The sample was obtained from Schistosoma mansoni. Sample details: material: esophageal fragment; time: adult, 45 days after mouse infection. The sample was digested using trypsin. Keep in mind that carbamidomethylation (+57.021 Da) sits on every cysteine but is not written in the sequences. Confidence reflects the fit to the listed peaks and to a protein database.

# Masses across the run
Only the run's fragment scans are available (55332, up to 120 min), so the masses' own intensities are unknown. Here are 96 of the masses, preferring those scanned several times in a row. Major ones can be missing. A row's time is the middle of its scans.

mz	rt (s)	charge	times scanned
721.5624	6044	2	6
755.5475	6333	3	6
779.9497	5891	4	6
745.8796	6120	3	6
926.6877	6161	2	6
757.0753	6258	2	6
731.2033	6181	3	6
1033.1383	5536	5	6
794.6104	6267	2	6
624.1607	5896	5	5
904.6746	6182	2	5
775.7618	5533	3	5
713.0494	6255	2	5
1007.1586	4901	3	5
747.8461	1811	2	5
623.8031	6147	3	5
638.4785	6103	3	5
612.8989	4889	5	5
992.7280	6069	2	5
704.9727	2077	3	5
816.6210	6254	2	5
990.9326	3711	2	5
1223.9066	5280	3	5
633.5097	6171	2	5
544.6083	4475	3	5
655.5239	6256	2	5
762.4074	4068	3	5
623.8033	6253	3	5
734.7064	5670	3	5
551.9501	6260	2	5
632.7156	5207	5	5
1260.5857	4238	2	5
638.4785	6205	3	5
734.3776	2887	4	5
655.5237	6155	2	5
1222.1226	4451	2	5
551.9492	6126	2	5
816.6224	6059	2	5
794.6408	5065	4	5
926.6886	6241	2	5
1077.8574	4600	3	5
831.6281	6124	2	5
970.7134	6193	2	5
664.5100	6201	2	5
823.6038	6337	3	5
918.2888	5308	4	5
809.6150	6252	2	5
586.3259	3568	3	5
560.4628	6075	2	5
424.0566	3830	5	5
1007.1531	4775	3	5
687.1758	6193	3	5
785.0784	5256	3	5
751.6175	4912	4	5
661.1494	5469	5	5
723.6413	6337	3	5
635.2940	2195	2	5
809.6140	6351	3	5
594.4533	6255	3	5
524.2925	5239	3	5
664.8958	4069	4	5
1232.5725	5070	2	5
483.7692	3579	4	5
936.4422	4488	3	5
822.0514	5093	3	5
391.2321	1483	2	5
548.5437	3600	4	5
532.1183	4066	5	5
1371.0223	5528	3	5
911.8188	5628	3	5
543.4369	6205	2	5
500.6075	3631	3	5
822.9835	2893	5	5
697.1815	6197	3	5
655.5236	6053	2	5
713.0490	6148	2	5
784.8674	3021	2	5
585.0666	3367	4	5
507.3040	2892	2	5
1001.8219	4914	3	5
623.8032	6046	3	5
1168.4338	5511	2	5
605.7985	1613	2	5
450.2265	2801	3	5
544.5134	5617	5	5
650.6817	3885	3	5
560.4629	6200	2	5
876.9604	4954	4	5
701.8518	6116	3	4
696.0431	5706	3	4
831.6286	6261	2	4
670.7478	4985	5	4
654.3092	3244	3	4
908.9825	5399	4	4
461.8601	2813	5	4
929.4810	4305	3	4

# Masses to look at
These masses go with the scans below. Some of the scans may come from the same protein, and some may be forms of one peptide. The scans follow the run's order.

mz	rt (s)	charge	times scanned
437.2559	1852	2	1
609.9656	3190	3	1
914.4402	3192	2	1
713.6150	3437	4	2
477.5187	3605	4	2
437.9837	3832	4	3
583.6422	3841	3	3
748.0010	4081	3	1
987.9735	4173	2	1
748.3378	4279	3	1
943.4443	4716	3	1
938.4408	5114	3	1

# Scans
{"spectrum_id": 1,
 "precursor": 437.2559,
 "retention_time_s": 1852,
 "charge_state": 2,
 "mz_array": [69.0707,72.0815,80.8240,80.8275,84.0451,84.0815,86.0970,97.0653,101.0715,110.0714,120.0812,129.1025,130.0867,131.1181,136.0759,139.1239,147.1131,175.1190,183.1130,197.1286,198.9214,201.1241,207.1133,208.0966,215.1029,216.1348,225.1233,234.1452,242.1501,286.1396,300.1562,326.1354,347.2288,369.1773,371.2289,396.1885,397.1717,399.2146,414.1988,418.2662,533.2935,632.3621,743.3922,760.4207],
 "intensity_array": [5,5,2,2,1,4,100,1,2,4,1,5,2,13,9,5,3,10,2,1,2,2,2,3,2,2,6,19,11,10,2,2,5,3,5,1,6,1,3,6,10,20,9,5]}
Interpreted peaks:
imm L/I: 86.0970
y6: 632.3621
y2: 234.1452
b2: 242.1501
int. VDA: 286.1396
y5: 533.2935
y7-NH3: 743.3922
y4: 418.2662
b2-NH3: 225.1233
y7: 760.4207
y3: 347.2288
imm V: 72.0815
y1-H2O: 129.1025
imm K-NH3: 84.0815
y1: 147.1131
int. QVDA: 414.1988
y1-NH3: 130.0867
int. VD: 215.1029
y4-NH3^2: 201.1241
y2-H2O: 216.1348
imm Q: 101.0715
int. DAI: 300.1562
imm Q-NH3: 84.0451
Peptide: IQVDAISK
Assignment confidence: confident, 99%
Protein: T-complex protein 1 subunit beta (G4VQK1)

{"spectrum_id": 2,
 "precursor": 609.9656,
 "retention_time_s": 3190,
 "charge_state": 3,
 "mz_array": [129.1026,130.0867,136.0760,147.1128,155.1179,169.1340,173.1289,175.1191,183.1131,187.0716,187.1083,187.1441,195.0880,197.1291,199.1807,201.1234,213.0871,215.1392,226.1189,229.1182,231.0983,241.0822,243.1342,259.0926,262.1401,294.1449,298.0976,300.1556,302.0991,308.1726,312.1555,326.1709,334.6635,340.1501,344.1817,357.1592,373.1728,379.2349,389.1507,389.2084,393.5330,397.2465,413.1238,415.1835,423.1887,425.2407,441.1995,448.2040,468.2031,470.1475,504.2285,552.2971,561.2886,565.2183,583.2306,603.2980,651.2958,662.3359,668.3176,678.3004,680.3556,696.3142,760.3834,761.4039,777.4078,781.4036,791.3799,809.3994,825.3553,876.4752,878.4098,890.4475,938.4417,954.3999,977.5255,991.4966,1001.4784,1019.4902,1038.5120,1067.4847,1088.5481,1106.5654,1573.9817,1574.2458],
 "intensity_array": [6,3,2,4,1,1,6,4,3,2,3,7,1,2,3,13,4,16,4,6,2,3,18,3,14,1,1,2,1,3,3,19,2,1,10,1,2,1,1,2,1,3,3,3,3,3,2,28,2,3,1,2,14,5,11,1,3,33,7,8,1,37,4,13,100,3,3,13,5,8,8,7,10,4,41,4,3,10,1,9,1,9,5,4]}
Interpreted peaks:
b6: 696.3142
y6: 662.3359
y4: 448.2040
y5: 561.2886
y2: 262.1401
b7: 809.3994
y7: 761.4039
b5: 583.2306
y9: 1019.4902
b8: 938.4417
b9: 1067.4847
b6-H2O: 678.3004
y8: 890.4475
a6: 668.3176
y1-H2O: 129.1026
b5-H2O: 565.2183
y1: 147.1128
a7: 781.4036
b3: 308.1726
y9-H2O: 1001.4784
int. IGED: 415.1835
int. GHCD: 470.1475
y1-NH3: 130.0867
int. HCD: 413.1238
y3-H2O: 373.1728
int. IGE: 300.1556
b4: 468.2031
int. GED: 302.0991
int. CDL: 389.1507
Peptide: LGHCDLIEEVTIGEDK
Assignment confidence: confident, 99%
Protein: T-complex protein 1 subunit beta (G4VQK1)
Looks chimeric with: IETVPQMFVR, charge 2, m/z 610.33; its peaks: y1 175.1191, b2 243.1342, b3 344.1817, y4 552.2971, y5 680.3556, y6 777.4078, y7 876.4752, y8 977.5255, y9 1106.5654

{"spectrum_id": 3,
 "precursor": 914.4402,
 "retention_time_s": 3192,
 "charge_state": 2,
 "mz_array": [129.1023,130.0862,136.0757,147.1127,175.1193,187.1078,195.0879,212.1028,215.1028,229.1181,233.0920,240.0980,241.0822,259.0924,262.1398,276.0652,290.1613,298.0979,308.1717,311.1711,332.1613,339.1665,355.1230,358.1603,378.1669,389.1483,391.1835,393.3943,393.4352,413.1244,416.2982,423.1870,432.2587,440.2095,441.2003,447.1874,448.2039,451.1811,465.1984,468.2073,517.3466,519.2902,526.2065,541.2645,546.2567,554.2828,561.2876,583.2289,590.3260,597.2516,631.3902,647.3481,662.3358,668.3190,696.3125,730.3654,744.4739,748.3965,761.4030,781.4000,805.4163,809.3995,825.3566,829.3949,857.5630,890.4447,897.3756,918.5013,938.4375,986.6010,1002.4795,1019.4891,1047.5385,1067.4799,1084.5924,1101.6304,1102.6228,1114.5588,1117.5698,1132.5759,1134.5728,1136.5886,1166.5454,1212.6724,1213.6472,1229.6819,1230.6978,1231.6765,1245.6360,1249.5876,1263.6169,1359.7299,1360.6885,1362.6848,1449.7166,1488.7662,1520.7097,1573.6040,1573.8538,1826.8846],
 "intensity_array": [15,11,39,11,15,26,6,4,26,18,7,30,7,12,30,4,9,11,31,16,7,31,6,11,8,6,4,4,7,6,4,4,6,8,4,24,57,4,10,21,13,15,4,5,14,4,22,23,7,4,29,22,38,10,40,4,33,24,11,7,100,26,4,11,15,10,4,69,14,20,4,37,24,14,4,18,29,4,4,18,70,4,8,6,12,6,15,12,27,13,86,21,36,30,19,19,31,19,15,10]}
Same neutral mass as scan 2, in a different charge state and at about the same time. The peaks in common include scan 2's y1, y2, y4, y5, y6, y7, y8 and y9.
Interpreted peaks:
y4: 448.2039
b6: 696.3125
y6: 662.3358
y9: 1019.4891
y12: 1360.6885
y13: 1520.7097
b3: 308.1717
b12-H2O: 1362.6848
y2: 262.1398
b7: 809.3995
b5: 583.2289
y5: 561.2876
b4: 468.2073
y10: 1132.5759
y1-H2O: 129.1023
b8: 938.4375
b9: 1067.4799
b11-H2O: 1249.5876
int. EEV: 358.1603
y7: 761.4030
y14^2: 829.3949
y1-NH3: 130.0862
y1: 147.1127
y8: 890.4447
a6: 668.3190
b3-H2O: 290.1613
b10: 1166.5454
a4: 440.2095
a7: 781.4000
int. CDL: 389.1483
int. HCD: 413.1244
y10-H2O: 1114.5588
int. HCDL: 526.2065
y3: 391.1835
Peptide: LGHCDLIEEVTIGEDK
Assignment confidence: confident, 99%
Protein: T-complex protein 1 subunit beta (G4VQK1)

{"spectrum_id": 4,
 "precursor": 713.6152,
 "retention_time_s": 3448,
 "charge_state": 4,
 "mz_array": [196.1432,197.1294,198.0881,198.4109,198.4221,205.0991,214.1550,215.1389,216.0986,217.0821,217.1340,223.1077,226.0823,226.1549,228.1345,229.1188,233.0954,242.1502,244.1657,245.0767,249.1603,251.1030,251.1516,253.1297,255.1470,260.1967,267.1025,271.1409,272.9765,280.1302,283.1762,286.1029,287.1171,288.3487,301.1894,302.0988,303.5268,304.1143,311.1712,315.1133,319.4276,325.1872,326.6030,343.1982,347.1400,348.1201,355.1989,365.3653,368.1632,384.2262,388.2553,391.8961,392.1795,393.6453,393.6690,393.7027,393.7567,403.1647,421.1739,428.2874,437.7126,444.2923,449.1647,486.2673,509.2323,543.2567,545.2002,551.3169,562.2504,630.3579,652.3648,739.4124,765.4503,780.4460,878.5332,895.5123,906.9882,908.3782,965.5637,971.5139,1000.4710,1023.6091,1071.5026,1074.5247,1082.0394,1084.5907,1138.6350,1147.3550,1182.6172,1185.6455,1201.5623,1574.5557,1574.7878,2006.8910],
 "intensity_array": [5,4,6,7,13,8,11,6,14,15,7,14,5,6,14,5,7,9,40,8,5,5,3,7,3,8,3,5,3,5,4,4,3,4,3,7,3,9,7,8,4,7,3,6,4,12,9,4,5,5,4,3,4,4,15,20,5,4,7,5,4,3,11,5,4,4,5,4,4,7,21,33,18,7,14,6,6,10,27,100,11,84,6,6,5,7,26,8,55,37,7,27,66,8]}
Interpreted peaks:
y9: 1023.6091
y2: 244.1657
y7: 739.4124
y10: 1138.6350
b3: 228.1345
int. GGT: 216.0986
int. MTD: 348.1201
int. DEGF: 449.1647
b9-H2O: 908.3782
y3-NH3: 355.1989
int. TDS: 304.1143
int. DEG: 302.0988
b4-H2O: 311.1712
y8: 895.5123
y16^2: 906.9882
int. GGT-H2O: 198.0881
y2-H2O: 226.1549
y4: 486.2673
int. GVN: 271.1409
b6-H2O: 543.2567
int. YLD: 392.1795
int. GGTM: 347.1400
int. TDS-H2O: 286.1029
Peptide: LGGTMTDSYLDEGFLLDKRPGVNQPK
Assignment confidence: fairly confident, 90%
Protein: T-complex protein 1 subunit beta (G4VQK1)

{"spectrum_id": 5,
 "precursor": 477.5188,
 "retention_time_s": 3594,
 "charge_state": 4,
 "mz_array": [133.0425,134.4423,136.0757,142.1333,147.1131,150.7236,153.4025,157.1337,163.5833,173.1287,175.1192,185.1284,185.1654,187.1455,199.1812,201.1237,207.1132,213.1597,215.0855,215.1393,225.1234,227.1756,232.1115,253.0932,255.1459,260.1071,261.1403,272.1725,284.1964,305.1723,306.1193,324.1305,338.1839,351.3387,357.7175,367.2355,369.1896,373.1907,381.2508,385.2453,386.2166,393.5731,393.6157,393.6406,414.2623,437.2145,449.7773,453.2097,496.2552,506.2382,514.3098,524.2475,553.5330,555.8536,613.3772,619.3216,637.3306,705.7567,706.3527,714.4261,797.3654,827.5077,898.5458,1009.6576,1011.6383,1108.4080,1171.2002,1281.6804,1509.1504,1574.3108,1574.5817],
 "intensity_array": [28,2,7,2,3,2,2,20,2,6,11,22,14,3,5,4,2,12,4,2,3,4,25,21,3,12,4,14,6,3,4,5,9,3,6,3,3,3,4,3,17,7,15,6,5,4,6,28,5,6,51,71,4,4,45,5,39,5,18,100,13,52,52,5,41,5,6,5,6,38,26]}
Interpreted peaks:
y6: 714.4261
b5: 524.2475
y7: 827.5077
y8: 898.5458
y4: 514.3098
y5: 613.3772
y9: 1011.6383
b6: 637.3306
b4: 453.2097
imm C(cam): 133.0425
int. CV-CO: 232.1115
int. AL: 185.1284
int. HD: 253.0932
int. AL-CO: 157.1337
y3: 386.2166
y2: 272.1725
int. VL-CO: 185.1654
b7: 797.3654
int. CV: 260.1071
int. VL: 213.1597
y1: 175.1192
b3: 338.1839
a2: 173.1287
y6^2: 357.7175
int. VLA: 284.1964
y8^2: 449.7773
b5-H2O: 506.2382
b9-H2O^2: 496.2552
y7^2: 414.2623
b6-H2O: 619.3216
int. HDA: 324.1305
int. LHDA: 437.2145
b2: 201.1237
y10^2: 555.8536
int. LT-CO: 187.1455
y2-NH3: 255.1459
int. LCV: 373.1907
int. ALTV: 385.2453
y3-NH3: 369.1896
int. LT: 215.1393
Peptide: SLHDALCVLALTVKNPR
Assignment confidence: confident, 99%
Protein: T-complex protein 1 subunit beta (G4VQK1)

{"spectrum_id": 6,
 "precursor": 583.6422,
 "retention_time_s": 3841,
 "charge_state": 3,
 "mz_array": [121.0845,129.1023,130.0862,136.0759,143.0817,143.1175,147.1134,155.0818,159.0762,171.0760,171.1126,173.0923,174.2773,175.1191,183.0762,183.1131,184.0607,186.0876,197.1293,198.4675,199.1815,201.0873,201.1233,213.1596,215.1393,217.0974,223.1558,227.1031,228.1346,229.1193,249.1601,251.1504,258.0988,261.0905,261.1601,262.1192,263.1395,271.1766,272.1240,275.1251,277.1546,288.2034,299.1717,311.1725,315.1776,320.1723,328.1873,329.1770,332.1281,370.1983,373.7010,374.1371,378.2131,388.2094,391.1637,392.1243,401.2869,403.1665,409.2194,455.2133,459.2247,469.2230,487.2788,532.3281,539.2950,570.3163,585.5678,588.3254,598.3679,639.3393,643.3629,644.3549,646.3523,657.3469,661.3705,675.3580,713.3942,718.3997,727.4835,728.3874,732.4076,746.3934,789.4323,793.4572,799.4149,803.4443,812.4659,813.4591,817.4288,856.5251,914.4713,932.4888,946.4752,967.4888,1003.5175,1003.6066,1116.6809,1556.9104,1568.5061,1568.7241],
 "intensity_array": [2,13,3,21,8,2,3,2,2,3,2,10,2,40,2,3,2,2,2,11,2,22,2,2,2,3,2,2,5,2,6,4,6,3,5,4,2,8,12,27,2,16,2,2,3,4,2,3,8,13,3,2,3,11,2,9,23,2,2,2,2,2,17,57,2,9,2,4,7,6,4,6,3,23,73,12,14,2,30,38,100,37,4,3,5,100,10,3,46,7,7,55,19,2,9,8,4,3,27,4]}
Interpreted peaks:
y7: 803.4443
y6: 732.4076
y5: 661.3705
y4: 532.3281
y8: 932.4888
b8: 817.4288
y1: 175.1191
b7-H2O: 728.3874
b7: 746.3934
b2: 275.1251
b6-H2O: 657.3469
y3: 401.2869
int. AE: 201.0873
b9: 946.4752
b4: 487.2788
y2: 288.2034
b3-H2O: 370.1983
int. AAE: 272.1240
b6: 675.3580
b3: 388.2094
int. AE-CO: 173.0923
y9: 1003.5175
b5-H2O: 570.3163
y2-NH3: 271.1766
int. AA: 143.0817
int. AEM: 332.1281
y8-H2O: 914.4713
b8-H2O: 799.4149
b5: 588.3254
y5-H2O: 643.3629
a8: 789.4323
int. HL: 251.1504
int. EM: 261.0905
int. VT-H2O: 183.1131
b7^2: 373.7010
b6-H2O^2: 329.1770
int. VT: 201.1233
a7: 718.3997
b8^2: 409.2194
int. AE-H2O: 183.0762
int. HL-CO: 223.1558
int. AAEM: 403.1665
int. LV: 213.1596
int. SA: 159.0762
Peptide: HHLVTSAAEAAEMIIR
Assignment confidence: confident, 99%
Protein: T-complex protein 1 subunit beta (G4VQK1)

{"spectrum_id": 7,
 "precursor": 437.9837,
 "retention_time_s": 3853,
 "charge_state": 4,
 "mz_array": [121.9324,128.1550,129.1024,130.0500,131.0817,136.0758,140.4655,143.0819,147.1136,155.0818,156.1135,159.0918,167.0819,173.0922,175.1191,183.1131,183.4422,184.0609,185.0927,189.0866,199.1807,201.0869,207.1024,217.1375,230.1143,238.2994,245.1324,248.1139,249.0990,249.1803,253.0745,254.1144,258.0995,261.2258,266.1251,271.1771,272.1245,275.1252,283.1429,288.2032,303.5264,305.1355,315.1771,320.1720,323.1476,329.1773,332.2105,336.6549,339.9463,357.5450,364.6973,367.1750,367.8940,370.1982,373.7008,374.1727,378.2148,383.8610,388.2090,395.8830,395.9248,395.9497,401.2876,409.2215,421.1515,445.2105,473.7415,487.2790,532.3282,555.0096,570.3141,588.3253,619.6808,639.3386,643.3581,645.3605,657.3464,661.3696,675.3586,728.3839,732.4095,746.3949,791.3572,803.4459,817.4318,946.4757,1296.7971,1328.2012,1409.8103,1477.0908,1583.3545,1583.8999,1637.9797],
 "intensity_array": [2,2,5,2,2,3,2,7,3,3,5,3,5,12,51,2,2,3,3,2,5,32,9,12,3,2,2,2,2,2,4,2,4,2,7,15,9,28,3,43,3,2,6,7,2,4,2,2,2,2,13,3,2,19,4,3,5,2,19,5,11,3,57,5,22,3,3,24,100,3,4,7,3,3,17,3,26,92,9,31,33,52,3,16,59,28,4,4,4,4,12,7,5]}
Same neutral mass as scan 6, in a different charge state and at about the same time. Recurring here: scan 6's b9, y1, y2, y3, y4, y5, y6 and y7.
Interpreted peaks:
y4: 532.3282
y5: 661.3696
b8: 817.4318
y3: 401.2876
b7: 746.3949
y1: 175.1191
y2: 288.2032
y6: 732.4095
int. AE: 201.0869
b7-H2O: 728.3839
b2: 275.1252
b9: 946.4757
b6-H2O: 657.3464
b4: 487.2790
b3: 388.2090
b3-H2O: 370.1982
y5-H2O: 643.3581
y7: 803.4459
y2-NH3: 271.1771
b7-H2O^2: 364.6973
int. AE-CO: 173.0922
int. MI-CO: 217.1375
int. AAE: 272.1245
b6: 675.3586
b5: 588.3253
int. AA: 143.0819
b8^2: 409.2215
b6-H2O^2: 329.1773
b7^2: 373.7008
b5-H2O: 570.3141
int. EMI: 374.1727
int. SAA: 230.1143
b9^2: 473.7415
int. AEMI: 445.2105
int. MI: 245.1324
int. TS: 189.0866
int. AAE-H2O: 254.1144
Peptide: HHLVTSAAEAAEMIIR
Assignment confidence: confident, 99%
Protein: T-complex protein 1 subunit beta (G4VQK1)

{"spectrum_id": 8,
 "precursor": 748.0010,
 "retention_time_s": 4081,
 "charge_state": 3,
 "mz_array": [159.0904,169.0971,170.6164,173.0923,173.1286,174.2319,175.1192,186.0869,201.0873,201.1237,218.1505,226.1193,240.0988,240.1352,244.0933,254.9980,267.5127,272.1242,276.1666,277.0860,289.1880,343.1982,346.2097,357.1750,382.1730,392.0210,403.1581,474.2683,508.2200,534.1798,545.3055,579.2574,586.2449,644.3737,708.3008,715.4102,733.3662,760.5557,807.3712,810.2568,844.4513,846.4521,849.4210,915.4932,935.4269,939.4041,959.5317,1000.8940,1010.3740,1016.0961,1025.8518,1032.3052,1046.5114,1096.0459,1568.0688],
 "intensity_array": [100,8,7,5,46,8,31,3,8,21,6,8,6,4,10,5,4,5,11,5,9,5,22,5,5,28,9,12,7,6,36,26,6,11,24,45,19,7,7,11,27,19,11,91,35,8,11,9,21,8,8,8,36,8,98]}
Interpreted peaks:
imm W: 159.0904
y10: 915.4932
a2: 173.1286
y8: 715.4102
y6: 545.3055
y9: 844.4513
y4: 346.2097
b2: 201.1237
b10: 1010.3740
y5: 474.2683
y7: 644.3737
y3: 289.1880
int. AE: 201.0873
y2: 218.1505
int. AEA: 272.1242
int. EM(+15.99): 277.0860
int. AE-CO: 173.0923
int. QG: 186.0869
Peptide: TVCGGGAMEM(+15.99)WMAEAVAQGAAK
Assignment confidence: tentative, 50%
Other candidates: TVCGGGAM(+15.99)EMWMAEAVAQGAAK, tentative, 40%
Protein: T-complex protein 1 subunit beta (G4VQK1)

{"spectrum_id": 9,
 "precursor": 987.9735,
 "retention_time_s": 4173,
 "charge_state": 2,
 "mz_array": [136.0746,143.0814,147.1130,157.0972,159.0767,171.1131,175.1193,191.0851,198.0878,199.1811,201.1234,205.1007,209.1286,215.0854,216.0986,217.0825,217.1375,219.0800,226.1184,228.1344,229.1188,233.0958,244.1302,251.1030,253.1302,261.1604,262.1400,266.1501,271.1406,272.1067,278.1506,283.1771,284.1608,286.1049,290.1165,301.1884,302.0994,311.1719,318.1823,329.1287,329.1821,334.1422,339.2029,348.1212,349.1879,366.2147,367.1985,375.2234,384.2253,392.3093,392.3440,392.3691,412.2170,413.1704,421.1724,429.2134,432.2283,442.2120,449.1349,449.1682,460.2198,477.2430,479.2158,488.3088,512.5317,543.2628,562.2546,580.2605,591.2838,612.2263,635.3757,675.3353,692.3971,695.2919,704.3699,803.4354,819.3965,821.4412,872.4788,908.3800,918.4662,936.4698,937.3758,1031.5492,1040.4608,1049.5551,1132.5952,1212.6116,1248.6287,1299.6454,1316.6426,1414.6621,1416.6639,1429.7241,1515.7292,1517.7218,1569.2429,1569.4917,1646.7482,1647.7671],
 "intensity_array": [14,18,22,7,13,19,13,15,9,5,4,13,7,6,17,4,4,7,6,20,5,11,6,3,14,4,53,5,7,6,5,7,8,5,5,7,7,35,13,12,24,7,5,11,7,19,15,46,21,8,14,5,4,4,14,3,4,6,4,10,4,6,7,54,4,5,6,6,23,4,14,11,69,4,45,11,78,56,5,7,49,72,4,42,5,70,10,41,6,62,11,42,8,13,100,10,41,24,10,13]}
Relative to scan 4, this peptide measures about 876.50 Da lighter. Recurring here: scan 4's b3. Moved by the same mass: scan 4's y9 to 147.1130 (y1 here), y10 to 262.1400 (y2 here).
Interpreted peaks:
y13: 1515.7292
y8: 936.4698
y9: 1049.5551
y6: 692.3971
y11: 1299.6454
y7: 821.4412
y4: 488.3088
y2: 262.1400
y8-H2O: 918.4662
y3: 375.2234
y9-H2O: 1031.5492
y12: 1414.6621
y10: 1212.6116
b4-H2O: 311.1719
b4: 329.1821
y1: 147.1130
b3: 228.1344
b2: 171.1131
int. GGT: 216.0986
y5: 635.3757
imm Y: 136.0746
int. GFL: 318.1823
int. TM-CO: 205.1007
int. GT: 159.0767
int. TM: 233.0958
int. MTD: 348.1212
y7-H2O: 803.4354
int. TMTD: 449.1682
y14: 1646.7482
int. GGT-H2O: 198.0878
b9-H2O: 908.3800
int. DEG: 302.0994
int. TMT: 334.1422
a4: 301.1884
int. DSYL: 479.2158
b5-H2O: 442.2120
y2-H2O: 244.1302
int. TM-H2O: 215.0854
int. GTM-H2O: 272.1067
int. LD: 229.1188
b6-H2O: 543.2628
int. GTM: 290.1165
int. TD: 217.0825
b5: 460.2198
int. LD-CO: 201.1234
a5: 432.2283
int. FL: 261.1604
int. SY: 251.1030
Peptide: LGGTMTDSYLDEGFLLDK
Assignment confidence: confident, 99%
Protein: T-complex protein 1 subunit beta (G4VQK1)

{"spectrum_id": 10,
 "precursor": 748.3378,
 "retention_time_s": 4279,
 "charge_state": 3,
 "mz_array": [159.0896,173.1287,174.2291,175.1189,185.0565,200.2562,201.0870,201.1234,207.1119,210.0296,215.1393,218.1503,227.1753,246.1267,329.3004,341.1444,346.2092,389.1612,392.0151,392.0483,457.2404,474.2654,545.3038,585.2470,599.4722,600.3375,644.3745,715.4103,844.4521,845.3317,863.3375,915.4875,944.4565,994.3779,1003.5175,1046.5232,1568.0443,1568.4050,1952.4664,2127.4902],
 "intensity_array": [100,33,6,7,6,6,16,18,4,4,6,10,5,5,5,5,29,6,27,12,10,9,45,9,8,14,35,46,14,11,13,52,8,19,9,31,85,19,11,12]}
Interpreted peaks:
imm W: 159.0896
y10: 915.4875
y8: 715.4103
y6: 545.3038
y7: 644.3745
a2: 173.1287
y11: 1046.5232
y4: 346.2092
b10: 994.3779
b2: 201.1234
int. AE: 201.0870
y9: 844.4521
b9: 863.3375
b9-H2O: 845.3317
y2: 218.1503
y5-NH3: 457.2404
b7-H2O: 585.2470
y5: 474.2654
Peptide: TVCGGGAMEMW(+15.99)MAEAVAQGAAK with an M+1 precursor
Assignment confidence: tentative, 45%
Other candidates: TVCGGGAMEMWM(+15.99)AEAVAQGAAK with an M+1 precursor, doubtful, 25%; TVCGGGAMEM(+15.99)WMAEAVAQGAAK with an M+1 precursor, doubtful, 20%
Protein: T-complex protein 1 subunit beta (G4VQK1)

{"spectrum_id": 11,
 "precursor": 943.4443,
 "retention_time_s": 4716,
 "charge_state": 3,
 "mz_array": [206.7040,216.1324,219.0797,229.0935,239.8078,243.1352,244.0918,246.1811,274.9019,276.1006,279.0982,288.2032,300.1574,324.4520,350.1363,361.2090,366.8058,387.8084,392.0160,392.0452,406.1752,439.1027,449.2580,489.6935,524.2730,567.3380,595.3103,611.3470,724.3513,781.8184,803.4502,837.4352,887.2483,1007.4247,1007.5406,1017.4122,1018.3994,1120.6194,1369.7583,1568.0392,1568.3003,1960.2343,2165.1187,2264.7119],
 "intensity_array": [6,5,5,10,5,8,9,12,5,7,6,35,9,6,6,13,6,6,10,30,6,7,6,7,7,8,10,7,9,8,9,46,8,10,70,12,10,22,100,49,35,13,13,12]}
Interpreted peaks:
y9: 1007.5406
y7: 837.4352
y10: 1120.6194
y3: 361.2090
y2: 246.1811
b10-H2O: 1017.4122
b10-NH3: 1018.3994
y5: 595.3103
int. IAD: 300.1574
y6: 724.3513
y4: 524.2730
b3: 276.1006
int. AYD: 350.1363
b2: 219.0797
Peptide: SMGLDM(+15.99)NNGVIADMNELGIIEAYDVK
Assignment confidence: fairly confident, 85%
Other candidates: another sequence or form, doubtful, 15%
Protein: T-complex protein 1 subunit beta (G4VQK1)

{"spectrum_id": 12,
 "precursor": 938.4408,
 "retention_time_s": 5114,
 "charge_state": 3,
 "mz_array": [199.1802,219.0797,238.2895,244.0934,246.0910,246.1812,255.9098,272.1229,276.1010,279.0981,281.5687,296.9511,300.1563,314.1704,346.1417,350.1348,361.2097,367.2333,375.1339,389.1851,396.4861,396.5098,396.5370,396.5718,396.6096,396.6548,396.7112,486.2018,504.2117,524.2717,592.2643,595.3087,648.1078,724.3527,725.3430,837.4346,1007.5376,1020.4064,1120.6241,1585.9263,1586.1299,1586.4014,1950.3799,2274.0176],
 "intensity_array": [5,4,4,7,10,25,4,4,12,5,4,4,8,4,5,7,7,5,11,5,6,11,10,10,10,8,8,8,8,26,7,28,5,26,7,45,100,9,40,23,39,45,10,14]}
Compared with scan 11, this peptide measures about 15.01 Da lighter. Recurring here: scan 11's y2, y3, y4, y5, y6, y7, y9 and y10.
Interpreted peaks:
y9: 1007.5376
y7: 837.4346
y10: 1120.6241
y5: 595.3087
y6: 724.3527
y4: 524.2717
y2: 246.1812
b3: 276.1010
int. MNE: 375.1339
int. MN: 246.0910
b10: 1020.4064
b5: 504.2117
int. IAD: 300.1563
b5-H2O: 486.2018
y3: 361.2097
int. AYD: 350.1348
int. NE: 244.0934
int. YD: 279.0981
b4: 389.1851
int. N(+0.98)GV: 272.1229
int. IEA: 314.1704
b2: 219.0797
Peptide: SMGLDMNN(+0.98)GVIADMNELGIIEAYDVK
Assignment confidence: leaning, 75%
Other candidates: SMGLDMN(+0.98)NGVIADMNELGIIEAYDVK, doubtful, 15%
Protein: T-complex protein 1 subunit beta (G4VQK1)

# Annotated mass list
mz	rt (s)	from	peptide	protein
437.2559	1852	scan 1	IQVDAISK	T-complex protein 1 subunit beta (G4VQK1)
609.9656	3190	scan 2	LGHCDLIEEVTIGEDK	T-complex protein 1 subunit beta (G4VQK1)
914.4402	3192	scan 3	LGHCDLIEEVTIGEDK	T-complex protein 1 subunit beta (G4VQK1)
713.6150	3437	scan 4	LGGTMTDSYLDEGFLLDKRPGVNQPK	T-complex protein 1 subunit beta (G4VQK1)
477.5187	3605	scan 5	SLHDALCVLALTVKNPR	T-complex protein 1 subunit beta (G4VQK1)
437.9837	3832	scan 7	HHLVTSAAEAAEMIIR	T-complex protein 1 subunit beta (G4VQK1)
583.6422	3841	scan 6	HHLVTSAAEAAEMIIR	T-complex protein 1 subunit beta (G4VQK1)
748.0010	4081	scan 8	TVCGGGAMEM(+15.99)WMAEAVAQGAAK (site uncertain)	T-complex protein 1 subunit beta (G4VQK1)
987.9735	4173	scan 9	LGGTMTDSYLDEGFLLDK	T-complex protein 1 subunit beta (G4VQK1)
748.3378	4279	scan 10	TVCGGGAMEMW(+15.99)MAEAVAQGAAK with an M+1 precursor (site uncertain)	T-complex protein 1 subunit beta (G4VQK1)
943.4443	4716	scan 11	SMGLDM(+15.99)NNGVIADMNELGIIEAYDVK	T-complex protein 1 subunit beta (G4VQK1)
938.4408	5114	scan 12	SMGLDMNN(+0.98)GVIADMNELGIIEAYDVK (uncertain)	T-complex protein 1 subunit beta (G4VQK1)

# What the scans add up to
- Scans 1, 2, 3, 4, 5, 6, 7, 8, 9, 10, 11 and 12: 8 peptides of T-complex protein 1 subunit beta (G4VQK1). These scans cover residues 157-182, 208-215, 295-310, 341-379 and 427-468 of its 485 residues.